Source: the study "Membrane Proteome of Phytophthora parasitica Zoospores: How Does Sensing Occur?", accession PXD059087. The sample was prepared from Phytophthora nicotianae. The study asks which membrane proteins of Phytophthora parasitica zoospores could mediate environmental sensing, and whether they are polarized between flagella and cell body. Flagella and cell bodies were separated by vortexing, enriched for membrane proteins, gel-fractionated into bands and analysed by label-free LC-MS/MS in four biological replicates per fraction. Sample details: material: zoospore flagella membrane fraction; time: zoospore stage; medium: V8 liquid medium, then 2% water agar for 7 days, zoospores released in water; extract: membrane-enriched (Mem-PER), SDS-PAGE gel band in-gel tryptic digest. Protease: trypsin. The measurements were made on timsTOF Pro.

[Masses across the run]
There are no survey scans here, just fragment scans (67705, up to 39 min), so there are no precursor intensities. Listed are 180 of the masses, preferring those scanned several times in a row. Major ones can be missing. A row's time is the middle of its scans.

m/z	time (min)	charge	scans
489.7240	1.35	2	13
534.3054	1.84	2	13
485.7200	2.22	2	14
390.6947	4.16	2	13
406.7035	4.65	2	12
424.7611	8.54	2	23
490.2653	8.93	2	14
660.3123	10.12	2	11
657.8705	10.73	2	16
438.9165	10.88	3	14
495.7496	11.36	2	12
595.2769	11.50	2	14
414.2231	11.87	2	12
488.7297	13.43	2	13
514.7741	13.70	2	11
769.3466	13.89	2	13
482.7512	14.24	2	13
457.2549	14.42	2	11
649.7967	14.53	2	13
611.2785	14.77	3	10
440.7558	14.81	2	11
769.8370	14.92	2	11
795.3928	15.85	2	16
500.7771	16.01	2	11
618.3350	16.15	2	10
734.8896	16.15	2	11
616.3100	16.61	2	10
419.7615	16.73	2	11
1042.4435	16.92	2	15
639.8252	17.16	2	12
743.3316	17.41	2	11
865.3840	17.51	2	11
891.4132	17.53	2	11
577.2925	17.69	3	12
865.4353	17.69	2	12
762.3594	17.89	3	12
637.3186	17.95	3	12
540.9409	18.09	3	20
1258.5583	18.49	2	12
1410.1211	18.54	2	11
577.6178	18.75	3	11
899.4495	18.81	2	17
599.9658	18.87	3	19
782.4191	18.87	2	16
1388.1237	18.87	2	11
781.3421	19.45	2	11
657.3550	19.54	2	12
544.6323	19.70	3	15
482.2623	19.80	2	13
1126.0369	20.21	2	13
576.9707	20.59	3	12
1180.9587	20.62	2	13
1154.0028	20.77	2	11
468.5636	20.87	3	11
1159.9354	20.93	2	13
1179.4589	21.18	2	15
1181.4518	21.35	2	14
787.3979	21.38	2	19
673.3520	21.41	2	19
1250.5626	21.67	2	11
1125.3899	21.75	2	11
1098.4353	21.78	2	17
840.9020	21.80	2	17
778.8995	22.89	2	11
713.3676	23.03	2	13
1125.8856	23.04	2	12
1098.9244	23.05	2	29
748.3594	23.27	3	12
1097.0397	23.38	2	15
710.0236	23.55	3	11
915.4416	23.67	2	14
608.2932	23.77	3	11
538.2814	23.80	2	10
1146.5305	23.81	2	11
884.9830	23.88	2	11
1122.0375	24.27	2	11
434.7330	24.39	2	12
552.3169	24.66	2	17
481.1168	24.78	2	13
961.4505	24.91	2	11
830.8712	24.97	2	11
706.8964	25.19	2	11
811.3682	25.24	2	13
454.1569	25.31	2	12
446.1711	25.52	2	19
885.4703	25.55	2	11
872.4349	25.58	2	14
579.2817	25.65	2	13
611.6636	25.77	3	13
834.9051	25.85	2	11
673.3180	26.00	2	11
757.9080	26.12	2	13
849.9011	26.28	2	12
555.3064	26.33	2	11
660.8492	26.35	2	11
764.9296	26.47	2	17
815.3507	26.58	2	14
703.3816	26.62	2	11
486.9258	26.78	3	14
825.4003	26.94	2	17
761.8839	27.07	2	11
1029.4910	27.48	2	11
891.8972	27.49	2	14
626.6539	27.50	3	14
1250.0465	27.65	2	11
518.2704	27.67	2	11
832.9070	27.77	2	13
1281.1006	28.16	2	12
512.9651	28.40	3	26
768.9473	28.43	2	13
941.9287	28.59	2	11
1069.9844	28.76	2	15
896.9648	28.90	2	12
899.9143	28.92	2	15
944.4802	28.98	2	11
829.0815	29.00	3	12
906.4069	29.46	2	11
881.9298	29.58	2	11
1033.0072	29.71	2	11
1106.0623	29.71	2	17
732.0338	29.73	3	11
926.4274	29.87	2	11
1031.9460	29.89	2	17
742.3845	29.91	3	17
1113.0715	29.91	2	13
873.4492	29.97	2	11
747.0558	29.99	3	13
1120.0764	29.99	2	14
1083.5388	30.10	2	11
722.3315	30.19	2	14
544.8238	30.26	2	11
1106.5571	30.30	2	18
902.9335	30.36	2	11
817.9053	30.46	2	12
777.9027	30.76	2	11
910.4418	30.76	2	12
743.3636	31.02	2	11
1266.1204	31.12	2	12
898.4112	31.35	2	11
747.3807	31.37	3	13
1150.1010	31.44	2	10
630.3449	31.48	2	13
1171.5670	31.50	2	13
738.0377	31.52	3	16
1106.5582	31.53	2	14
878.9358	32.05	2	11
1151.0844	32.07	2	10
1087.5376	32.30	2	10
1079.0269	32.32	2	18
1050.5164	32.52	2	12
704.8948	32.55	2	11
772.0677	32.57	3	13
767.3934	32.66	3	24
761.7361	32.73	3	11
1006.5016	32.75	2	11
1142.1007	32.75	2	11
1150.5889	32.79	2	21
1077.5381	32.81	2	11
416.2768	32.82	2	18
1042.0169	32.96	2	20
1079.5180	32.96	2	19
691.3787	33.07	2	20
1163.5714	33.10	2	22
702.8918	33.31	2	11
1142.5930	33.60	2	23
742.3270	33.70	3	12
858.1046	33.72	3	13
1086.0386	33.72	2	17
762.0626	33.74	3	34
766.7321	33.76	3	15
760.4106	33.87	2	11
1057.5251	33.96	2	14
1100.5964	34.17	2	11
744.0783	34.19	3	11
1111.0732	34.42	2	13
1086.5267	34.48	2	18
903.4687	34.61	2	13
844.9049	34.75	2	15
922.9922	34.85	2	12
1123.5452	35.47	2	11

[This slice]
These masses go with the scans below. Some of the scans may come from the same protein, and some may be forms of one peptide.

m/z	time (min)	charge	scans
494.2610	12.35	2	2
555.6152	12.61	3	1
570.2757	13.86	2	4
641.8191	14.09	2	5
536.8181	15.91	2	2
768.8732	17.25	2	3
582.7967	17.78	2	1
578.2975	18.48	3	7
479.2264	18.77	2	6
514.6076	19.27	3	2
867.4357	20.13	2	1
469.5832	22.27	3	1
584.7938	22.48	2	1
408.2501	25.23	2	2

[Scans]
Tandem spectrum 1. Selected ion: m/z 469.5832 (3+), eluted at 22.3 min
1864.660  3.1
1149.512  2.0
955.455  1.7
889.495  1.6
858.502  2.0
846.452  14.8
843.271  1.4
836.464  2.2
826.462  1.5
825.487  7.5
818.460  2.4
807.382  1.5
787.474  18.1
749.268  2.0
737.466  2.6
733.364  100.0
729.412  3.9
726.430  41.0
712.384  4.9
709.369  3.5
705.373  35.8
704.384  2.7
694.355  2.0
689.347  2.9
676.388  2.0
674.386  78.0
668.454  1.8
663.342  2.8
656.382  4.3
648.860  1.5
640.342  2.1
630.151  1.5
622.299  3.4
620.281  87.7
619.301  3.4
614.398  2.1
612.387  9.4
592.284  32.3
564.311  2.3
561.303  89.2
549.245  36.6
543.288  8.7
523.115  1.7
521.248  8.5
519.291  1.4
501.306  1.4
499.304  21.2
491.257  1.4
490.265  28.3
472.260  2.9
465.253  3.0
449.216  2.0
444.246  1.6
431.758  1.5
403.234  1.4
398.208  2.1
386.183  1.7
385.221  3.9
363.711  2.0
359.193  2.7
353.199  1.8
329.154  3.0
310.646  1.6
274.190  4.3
ID: RGDGYALLASEVR [0.99]
Source protein: H(+)-exporting diphosphatase (AM588_10003207, A0A0W8D627)
Ions assigned: 274.190 -> y2; 310.646 -> b6++; 329.154 -> b3; 385.221 -> y3-H2O; 386.183 -> b4; 403.234 -> y3; 472.260 -> y4-H2O; 490.265 -> y4; 521.248 -> a5; 543.288 -> y5-H2O; 549.245 -> b5; 561.303 -> y5; 592.284 -> a6; 620.281 -> b6; 656.382 -> y6-H2O; 674.386 -> y6; 705.373 -> a7; 733.364 -> b7; 787.474 -> y7; 818.460 -> a8; 846.452 -> b8; 858.502 -> y8

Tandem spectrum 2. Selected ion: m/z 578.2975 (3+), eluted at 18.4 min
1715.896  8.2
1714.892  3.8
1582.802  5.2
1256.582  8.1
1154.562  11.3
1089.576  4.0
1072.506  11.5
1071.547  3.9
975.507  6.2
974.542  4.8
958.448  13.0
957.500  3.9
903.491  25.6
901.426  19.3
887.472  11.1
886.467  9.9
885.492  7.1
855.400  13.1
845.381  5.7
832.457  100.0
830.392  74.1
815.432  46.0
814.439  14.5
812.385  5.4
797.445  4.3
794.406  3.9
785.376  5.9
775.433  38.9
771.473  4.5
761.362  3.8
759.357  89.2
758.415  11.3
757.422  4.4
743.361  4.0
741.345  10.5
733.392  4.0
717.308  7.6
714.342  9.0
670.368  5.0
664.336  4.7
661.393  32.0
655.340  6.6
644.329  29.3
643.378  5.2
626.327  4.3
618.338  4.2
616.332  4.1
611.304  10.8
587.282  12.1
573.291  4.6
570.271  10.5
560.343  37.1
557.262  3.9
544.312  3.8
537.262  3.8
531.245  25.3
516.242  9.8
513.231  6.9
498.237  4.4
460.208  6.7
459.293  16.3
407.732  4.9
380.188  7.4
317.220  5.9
ID: DKTDALDAAGNTTAAIGK [0.99]
Source protein: H(+)-exporting diphosphatase (AM588_10003207, A0A0W8D627)
Ions assigned: 317.220 -> y3; 380.188 -> b7++; 407.732 -> y9-H2O++; 459.293 -> y5; 460.208 -> b4; 513.231 -> b5-H2O; 531.245 -> b5; 560.343 -> y6; 587.282 -> b12++; 616.332 -> a6; 626.327 -> b6-H2O; 643.378 -> y7-H2O; 644.329 -> b6; 661.393 -> y7; 741.345 -> b7-H2O; 757.422 -> y8-H2O; 758.415 -> y8-NH3; 759.357 -> b7; 775.433 -> y8; 785.376 -> b17-NH3++; 812.385 -> b8-H2O; 814.439 -> y9-H2O; 815.432 -> y9-NH3; 830.392 -> b8; 832.457 -> y9; 885.492 -> y10-H2O; 886.467 -> y10-NH3; 887.472 -> y10-NH3 iso1; 901.426 -> b9; 903.491 -> y10; 957.500 -> y11-NH3; 958.448 -> b10; 974.542 -> y11; 1071.547 -> y12-H2O; 1072.506 -> b11; 1089.576 -> y12; 1256.582 -> b13-H2O

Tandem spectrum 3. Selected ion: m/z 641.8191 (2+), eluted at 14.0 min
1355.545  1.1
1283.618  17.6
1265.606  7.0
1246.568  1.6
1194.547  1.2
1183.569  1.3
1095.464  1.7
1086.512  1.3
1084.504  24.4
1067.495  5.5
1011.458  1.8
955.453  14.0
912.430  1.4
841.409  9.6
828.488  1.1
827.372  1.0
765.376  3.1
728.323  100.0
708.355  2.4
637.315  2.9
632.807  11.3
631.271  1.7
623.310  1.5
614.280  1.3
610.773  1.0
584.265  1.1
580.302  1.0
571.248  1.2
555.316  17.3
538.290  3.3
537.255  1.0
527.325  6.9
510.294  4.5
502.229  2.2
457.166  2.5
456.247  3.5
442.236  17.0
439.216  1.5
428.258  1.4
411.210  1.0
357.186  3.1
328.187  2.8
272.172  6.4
ID: VVENIPEDDPR [0.99]
Source protein: H(+)-exporting diphosphatase (AM588_10003207, A0A0W8D627)
Ions assigned: 272.172 -> y2; 328.187 -> b3; 442.236 -> b4; 456.247 -> internal-VENI; 502.229 -> y4; 527.325 -> a5; 538.290 -> b5-NH3; 555.316 -> b5; 631.271 -> y5; 632.807 -> parent-H2O++; 728.323 -> y6; 841.409 -> y7; 955.453 -> y8; 1011.458 -> b9; 1084.504 -> y9; 1183.569 -> y10

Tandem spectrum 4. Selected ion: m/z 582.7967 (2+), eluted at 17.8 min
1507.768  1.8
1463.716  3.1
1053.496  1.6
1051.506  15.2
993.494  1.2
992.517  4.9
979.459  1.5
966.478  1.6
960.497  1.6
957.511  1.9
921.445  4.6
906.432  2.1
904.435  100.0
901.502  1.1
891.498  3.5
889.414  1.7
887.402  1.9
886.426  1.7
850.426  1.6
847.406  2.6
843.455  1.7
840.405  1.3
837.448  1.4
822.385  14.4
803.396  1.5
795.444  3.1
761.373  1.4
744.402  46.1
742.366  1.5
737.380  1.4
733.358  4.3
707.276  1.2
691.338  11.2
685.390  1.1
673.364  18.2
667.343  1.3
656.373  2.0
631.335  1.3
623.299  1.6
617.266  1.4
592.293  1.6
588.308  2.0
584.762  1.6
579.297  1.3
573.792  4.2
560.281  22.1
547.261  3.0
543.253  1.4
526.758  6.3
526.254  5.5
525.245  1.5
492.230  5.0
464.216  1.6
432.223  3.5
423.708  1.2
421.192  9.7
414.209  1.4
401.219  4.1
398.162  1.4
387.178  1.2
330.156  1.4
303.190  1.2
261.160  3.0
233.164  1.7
ID: IFC[+57.0215]AIQEGAR [0.99]
Source protein: H(+)-exporting diphosphatase (AM588_10003207, A0A0W8D627)
Ions assigned: 233.164 -> a2; 261.160 -> b2; 414.209 -> y4-H2O; 421.192 -> b3; 432.223 -> y4; 492.230 -> b4; 526.254 -> y9++; 526.758 -> y9++ iso1; 543.253 -> y5-NH3; 560.281 -> y5; 573.792 -> parent-H2O++; 673.364 -> y6; 744.402 -> y7; 886.426 -> y8-H2O; 887.402 -> y8-NH3; 904.435 -> y8; 1051.506 -> y9

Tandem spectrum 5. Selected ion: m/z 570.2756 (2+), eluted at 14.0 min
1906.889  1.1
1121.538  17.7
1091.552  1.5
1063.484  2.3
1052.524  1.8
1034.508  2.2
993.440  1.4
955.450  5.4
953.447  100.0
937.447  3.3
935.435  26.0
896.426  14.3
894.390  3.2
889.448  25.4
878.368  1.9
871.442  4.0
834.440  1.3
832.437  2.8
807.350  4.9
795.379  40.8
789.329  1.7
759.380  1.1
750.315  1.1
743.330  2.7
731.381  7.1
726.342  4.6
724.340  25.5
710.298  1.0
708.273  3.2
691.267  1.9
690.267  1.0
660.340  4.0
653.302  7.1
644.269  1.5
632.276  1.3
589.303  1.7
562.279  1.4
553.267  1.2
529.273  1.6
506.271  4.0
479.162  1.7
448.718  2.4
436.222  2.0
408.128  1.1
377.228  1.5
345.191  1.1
ID: SVGTAAM[+15.9949]EMVK [0.99]
Source protein: H(+)-exporting diphosphatase (AM588_10003207, A0A0W8D627)
Ions assigned: 377.228 -> y3; 408.128 -> internal-M[+15.9949]EM; 448.718 -> y8++; 479.162 -> internal-AM[+15.9949]EM; 506.271 -> y4; 589.303 -> y5-CH4SO; 653.302 -> y5; 660.340 -> y6-CH4SO; 724.340 -> y6; 731.381 -> y7-CH4SO; 795.379 -> y7; 889.448 -> y9-CH4SO; 896.426 -> y8; 935.435 -> y9-H2O; 953.447 -> y9; 993.440 -> b10; 1034.508 -> y10-H2O; 1052.524 -> y10

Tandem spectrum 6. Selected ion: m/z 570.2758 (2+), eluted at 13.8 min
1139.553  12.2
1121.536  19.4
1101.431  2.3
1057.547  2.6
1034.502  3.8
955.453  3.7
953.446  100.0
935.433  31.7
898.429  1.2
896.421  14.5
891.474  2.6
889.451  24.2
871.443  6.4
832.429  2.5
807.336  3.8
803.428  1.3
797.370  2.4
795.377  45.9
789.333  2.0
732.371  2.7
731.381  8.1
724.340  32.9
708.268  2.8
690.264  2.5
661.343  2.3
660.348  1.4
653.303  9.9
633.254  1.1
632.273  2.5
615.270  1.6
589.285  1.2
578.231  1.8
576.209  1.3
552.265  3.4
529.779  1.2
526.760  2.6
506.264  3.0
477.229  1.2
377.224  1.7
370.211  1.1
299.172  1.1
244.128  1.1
The same precursor as scan 5 and at about the same time. Shared peaks include that scan's y3, y4, y5, y6, y7, y8 and y9.
ID: SVGTAAM[+15.9949]EMVK [0.99]
Source protein: H(+)-exporting diphosphatase (AM588_10003207, A0A0W8D627)
Ions assigned: 244.128 -> b3; 377.224 -> y3; 477.229 -> y9++; 506.264 -> y4; 526.760 -> y10++; 653.303 -> y5; 724.340 -> y6; 731.381 -> y7-CH4SO; 795.377 -> y7; 832.429 -> y8-CH4SO; 889.451 -> y9-CH4SO; 896.421 -> y8; 935.433 -> y9-H2O; 953.446 -> y9; 1034.502 -> y10-H2O; 1139.553 -> parent

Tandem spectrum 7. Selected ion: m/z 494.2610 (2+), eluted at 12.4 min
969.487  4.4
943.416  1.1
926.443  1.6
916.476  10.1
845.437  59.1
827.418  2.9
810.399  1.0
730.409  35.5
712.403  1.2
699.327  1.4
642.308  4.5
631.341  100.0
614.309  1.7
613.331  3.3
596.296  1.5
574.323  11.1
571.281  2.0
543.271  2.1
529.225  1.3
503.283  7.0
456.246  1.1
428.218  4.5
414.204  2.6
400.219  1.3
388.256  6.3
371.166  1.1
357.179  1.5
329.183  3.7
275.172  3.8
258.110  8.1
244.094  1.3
ID: AADVGADLAGK [0.99]
Source protein: H(+)-exporting diphosphatase (AM588_10003207, A0A0W8D627)
Ions assigned: 244.094 -> internal-GAD; 258.110 -> b3; 275.172 -> y3; 329.183 -> a4; 357.179 -> b4; 388.256 -> y4; 414.204 -> b5; 503.283 -> y5; 574.323 -> y6; 613.331 -> y7-H2O; 614.309 -> y7-NH3; 631.341 -> y7; 712.403 -> y8-H2O; 730.409 -> y8; 827.418 -> y9-H2O; 845.437 -> y9; 916.476 -> y10

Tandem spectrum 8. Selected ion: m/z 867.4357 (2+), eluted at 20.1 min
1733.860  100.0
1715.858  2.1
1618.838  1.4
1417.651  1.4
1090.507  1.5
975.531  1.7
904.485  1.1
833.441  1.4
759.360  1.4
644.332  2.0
Against scan 2, this peptide measures about 0.99 Da heavier. Recurring here: that scan's b6 and b7. Moved by the same mass: that scan's y9 to 833.441, y10 to 904.485, y11 to 975.531.
ID: DKTDALDAAGN[+0.9840]TTAAIGK [0.80] / something else [0.20]
Source protein: H(+)-exporting diphosphatase (AM588_10003207, A0A0W8D627), if the peptide is right
Ions assigned: 644.332 -> b6; 759.360 -> b7; 833.441 -> y9; 904.485 -> y10; 975.531 -> y11; 1417.651 -> b15; 1618.838 -> y17; 1733.860 -> parent

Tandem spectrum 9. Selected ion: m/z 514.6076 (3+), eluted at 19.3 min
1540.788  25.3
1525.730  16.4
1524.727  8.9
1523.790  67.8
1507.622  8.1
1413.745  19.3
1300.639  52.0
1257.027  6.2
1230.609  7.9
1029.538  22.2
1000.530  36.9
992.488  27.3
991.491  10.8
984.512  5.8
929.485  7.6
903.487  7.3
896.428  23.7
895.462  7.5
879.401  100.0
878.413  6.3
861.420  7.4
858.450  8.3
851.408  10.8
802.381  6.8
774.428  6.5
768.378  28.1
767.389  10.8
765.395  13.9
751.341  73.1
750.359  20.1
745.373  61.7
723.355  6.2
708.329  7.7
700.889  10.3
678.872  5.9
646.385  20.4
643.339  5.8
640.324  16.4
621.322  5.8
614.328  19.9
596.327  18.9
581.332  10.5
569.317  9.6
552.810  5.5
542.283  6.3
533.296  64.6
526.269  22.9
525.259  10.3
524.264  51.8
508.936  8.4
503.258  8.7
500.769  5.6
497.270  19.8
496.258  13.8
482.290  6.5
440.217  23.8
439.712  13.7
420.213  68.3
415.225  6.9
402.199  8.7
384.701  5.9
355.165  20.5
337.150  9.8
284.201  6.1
ID: no confident match

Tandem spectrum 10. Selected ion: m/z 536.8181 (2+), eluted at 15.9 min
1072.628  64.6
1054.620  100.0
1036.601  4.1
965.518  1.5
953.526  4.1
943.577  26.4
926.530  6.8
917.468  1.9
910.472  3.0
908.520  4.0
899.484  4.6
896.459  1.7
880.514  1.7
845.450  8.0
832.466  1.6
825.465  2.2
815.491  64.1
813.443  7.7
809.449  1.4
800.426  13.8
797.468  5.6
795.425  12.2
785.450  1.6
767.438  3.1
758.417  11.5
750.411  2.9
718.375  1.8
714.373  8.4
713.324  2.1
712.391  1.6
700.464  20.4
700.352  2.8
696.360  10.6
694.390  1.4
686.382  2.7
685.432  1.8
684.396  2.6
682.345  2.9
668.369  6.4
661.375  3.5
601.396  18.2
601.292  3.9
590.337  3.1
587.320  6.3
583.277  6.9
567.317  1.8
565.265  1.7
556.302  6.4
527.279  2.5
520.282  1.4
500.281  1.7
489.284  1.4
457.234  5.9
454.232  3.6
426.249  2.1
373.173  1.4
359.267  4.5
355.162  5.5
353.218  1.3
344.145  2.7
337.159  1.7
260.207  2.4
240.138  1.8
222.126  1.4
ID: EKDVELVLK [0.99]
Source protein: H(+)-exporting diphosphatase (AM588_10003207, A0A0W8D627)
Ions assigned: 240.138 -> b2-H2O; 344.145 -> internal-DVE; 355.162 -> b3-H2O; 359.267 -> y3; 373.173 -> b3; 454.232 -> b4-H2O; 457.234 -> internal-DVEL; 583.277 -> b5-H2O; 601.292 -> b5; 601.396 -> y5; 696.360 -> b6-H2O; 700.464 -> y6; 714.373 -> b6; 785.450 -> a7; 795.425 -> b7-H2O; 797.468 -> y7-H2O; 813.443 -> b7; 815.491 -> y7; 908.520 -> b8-H2O; 926.530 -> b8; 943.577 -> y8; 1072.628 -> parent

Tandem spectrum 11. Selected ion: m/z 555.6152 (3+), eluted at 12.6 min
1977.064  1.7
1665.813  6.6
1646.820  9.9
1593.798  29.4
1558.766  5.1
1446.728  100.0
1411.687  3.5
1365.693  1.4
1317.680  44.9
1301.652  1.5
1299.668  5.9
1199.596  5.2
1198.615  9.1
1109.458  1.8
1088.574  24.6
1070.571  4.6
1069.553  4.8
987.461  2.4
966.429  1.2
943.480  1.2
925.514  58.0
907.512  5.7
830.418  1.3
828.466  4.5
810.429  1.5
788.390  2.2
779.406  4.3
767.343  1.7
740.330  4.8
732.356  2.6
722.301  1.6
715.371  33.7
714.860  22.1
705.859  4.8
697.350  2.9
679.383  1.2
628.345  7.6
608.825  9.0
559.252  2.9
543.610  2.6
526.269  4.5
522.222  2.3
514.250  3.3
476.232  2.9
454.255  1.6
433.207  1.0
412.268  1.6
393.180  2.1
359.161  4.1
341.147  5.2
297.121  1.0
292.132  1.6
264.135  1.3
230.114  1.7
ID: AFETQYPLSTDHKK [0.99]
Source protein: H(+)-exporting diphosphatase (AM588_10003207, A0A0W8D627)
Ions assigned: 230.114 -> internal-TQ; 264.135 -> internal-QY-CO; 292.132 -> internal-QY; 393.180 -> internal-TQY; 412.268 -> y3; 454.255 -> y8-H2O++; 514.250 -> internal-PLSTD; 522.222 -> internal-ETQY; 559.252 -> b5-H2O; 608.825 -> y10++; 628.345 -> y5; 714.860 -> y12-H2O++; 715.371 -> y6; 740.330 -> b6; 788.390 -> y13-H2O++; 828.466 -> y7; 907.512 -> y8-H2O; 925.514 -> y8; 1070.571 -> y9-H2O; 1088.574 -> y9; 1198.615 -> y10-H2O; 1199.596 -> y10-NH3; 1299.668 -> y11-H2O; 1317.680 -> y11; 1446.728 -> y12; 1593.798 -> y13

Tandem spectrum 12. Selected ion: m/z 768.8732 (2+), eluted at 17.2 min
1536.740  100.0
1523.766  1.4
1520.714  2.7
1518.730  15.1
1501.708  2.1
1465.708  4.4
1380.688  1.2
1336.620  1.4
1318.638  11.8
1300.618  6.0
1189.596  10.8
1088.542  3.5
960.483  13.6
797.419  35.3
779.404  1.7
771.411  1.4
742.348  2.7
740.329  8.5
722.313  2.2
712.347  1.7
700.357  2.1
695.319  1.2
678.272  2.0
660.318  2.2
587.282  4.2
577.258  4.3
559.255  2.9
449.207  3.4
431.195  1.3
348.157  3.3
Relative to scan 11, the neutral mass is about 128.09 Da lighter. The peaks in common include scan 11's b6. Shifted by that mass: scan 11's y6 to 587.282 (y5 here), y8 to 797.419 (y7 here), y9 to 960.483 (y8 here), y11 to 1189.596 (y10 here), y12 to 1318.638 (y11 here).
ID: AFETQYPLSTDHK [0.99]
Source protein: H(+)-exporting diphosphatase (AM588_10003207, A0A0W8D627)
Ions assigned: 348.157 -> b3; 431.195 -> b4-H2O; 449.207 -> b4; 559.255 -> b5-H2O; 577.258 -> b5; 587.282 -> y5; 700.357 -> y6; 722.313 -> b6-H2O; 740.329 -> b6; 779.404 -> y7-H2O; 797.419 -> y7; 960.483 -> y8; 1088.542 -> y9; 1189.596 -> y10; 1300.618 -> y11-H2O; 1318.638 -> y11; 1465.708 -> y12; 1536.740 -> parent

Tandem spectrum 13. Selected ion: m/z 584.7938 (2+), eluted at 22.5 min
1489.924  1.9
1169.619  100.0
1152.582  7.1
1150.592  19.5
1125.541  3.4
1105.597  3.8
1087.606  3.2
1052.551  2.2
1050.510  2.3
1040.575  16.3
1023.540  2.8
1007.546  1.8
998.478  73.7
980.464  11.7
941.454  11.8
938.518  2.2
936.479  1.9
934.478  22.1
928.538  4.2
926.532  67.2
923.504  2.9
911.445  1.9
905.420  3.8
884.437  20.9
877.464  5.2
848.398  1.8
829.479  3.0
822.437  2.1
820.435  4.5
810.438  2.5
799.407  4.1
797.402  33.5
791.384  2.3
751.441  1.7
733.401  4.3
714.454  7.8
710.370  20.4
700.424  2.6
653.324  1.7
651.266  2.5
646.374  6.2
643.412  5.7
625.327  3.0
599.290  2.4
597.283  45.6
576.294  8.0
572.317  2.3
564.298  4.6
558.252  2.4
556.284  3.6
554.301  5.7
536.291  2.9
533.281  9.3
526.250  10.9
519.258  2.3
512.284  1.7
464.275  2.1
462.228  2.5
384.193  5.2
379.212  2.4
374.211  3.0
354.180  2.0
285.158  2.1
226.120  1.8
ID: GLGGSSIAM[+15.9949]FGR [0.99]
Source protein: H(+)-exporting diphosphatase (AM588_10003207, A0A0W8D627)
Ions assigned: 285.158 -> b4; 354.180 -> b5-H2O; 379.212 -> y3; 462.228 -> y9-H2O++; 526.250 -> y4; 554.301 -> b7-H2O; 556.284 -> y11++; 597.283 -> y5; 625.327 -> b8-H2O; 646.374 -> y6-CH4SO; 710.370 -> y6; 733.401 -> y7-CH4SO; 797.402 -> y7; 820.435 -> y8-CH4SO; 877.464 -> y9-CH4SO; 884.437 -> y8; 934.478 -> y10-CH4SO; 941.454 -> y9; 980.464 -> y10-H2O; 998.478 -> y10

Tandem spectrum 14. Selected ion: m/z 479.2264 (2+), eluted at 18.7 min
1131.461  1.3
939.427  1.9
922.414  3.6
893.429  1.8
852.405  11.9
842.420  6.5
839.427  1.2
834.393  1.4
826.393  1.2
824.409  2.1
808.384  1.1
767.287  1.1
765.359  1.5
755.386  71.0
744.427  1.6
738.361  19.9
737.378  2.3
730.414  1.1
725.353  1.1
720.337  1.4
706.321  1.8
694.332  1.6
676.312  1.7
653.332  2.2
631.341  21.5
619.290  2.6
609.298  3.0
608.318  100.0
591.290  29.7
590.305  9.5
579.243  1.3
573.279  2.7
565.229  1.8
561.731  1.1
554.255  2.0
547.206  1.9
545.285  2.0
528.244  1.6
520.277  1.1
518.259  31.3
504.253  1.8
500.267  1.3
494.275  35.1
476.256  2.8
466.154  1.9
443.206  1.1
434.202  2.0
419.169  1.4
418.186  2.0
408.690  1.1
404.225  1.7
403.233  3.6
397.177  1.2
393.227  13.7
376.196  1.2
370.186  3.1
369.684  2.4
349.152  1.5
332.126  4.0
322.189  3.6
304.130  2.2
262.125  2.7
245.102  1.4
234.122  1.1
ID: DSFNTAFR [0.99]
Source protein: H(+)-exporting diphosphatase (AM588_10003207, A0A0W8D627)
Ions assigned: 322.189 -> y2; 332.126 -> b3-H2O; 349.152 -> internal-SFN; 369.684 -> y6-NH3++; 376.196 -> y3-NH3; 393.227 -> y3; 494.275 -> y4; 565.229 -> b5; 590.305 -> y5-H2O; 591.290 -> y5-NH3; 608.318 -> y5; 737.378 -> y6-H2O; 738.361 -> y6-NH3; 755.386 -> y6; 824.409 -> y7-H2O; 842.420 -> y7

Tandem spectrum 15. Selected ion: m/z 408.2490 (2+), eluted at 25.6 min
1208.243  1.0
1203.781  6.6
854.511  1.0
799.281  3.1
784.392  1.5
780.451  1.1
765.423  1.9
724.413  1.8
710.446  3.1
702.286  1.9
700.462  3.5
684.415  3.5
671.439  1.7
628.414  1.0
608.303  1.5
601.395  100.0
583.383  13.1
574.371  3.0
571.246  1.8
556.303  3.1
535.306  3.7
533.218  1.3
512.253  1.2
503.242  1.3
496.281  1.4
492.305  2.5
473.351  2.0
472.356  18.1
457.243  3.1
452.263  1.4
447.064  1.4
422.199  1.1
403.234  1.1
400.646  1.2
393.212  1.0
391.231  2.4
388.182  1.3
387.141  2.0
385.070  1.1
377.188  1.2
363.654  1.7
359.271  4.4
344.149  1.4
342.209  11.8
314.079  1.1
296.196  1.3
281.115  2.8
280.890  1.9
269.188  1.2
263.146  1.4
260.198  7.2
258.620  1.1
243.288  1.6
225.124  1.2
Relative to scan 10, the neutral mass is about 257.14 Da lighter. Shared peaks include scan 10's y3, y5 and y6. Moved by the same mass: that scan's b5 to 344.149 (b3 here), b7 to 556.303 (b5 here).
ID: DVELVLK [0.85] / something else [0.15]
Source protein: H(+)-exporting diphosphatase (AM588_10003207, A0A0W8D627)
Ions assigned: 260.198 -> y2; 344.149 -> b3; 359.271 -> y3; 472.356 -> y4; 556.303 -> b5; 583.383 -> y5-H2O; 601.395 -> y5; 700.462 -> y6

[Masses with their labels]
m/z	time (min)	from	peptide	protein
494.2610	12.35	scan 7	AADVGADLAGK	H(+)-exporting diphosphatase (A0A0W8D627)
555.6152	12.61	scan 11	AFETQYPLSTDHKK	H(+)-exporting diphosphatase (A0A0W8D627)
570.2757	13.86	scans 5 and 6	SVGTAAM[+15.9949]EMVK	H(+)-exporting diphosphatase (A0A0W8D627)
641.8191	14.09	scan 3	VVENIPEDDPR	H(+)-exporting diphosphatase (A0A0W8D627)
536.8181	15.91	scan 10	EKDVELVLK	H(+)-exporting diphosphatase (A0A0W8D627)
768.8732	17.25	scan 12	AFETQYPLSTDHK	H(+)-exporting diphosphatase (A0A0W8D627)
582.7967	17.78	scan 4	IFC[+57.0215]AIQEGAR	H(+)-exporting diphosphatase (A0A0W8D627)
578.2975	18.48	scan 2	DKTDALDAAGNTTAAIGK	H(+)-exporting diphosphatase (A0A0W8D627)
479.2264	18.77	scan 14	DSFNTAFR	H(+)-exporting diphosphatase (A0A0W8D627)
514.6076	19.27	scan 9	unlabelled	-
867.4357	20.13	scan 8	DKTDALDAAGN[+0.9840]TTAAIGK (uncertain)	H(+)-exporting diphosphatase (A0A0W8D627), if the peptide is right
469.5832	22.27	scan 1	RGDGYALLASEVR	H(+)-exporting diphosphatase (A0A0W8D627)
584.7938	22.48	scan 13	GLGGSSIAM[+15.9949]FGR	H(+)-exporting diphosphatase (A0A0W8D627)
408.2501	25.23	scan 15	DVELVLK	H(+)-exporting diphosphatase (A0A0W8D627)

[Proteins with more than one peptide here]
- Scans 1, 2, 3, 4, 5, 6, 7, 10, 11, 12, 13, 14 and 15: 12 peptides of H(+)-exporting diphosphatase (AM588_10003207, A0A0W8D627). These scans cover residues 37-49, 59-68, 154-161, 184-197, 206-217, 226-247, 329-337, 496-513 and 568-578 of its 780 residues. Scan 8 may belong here too.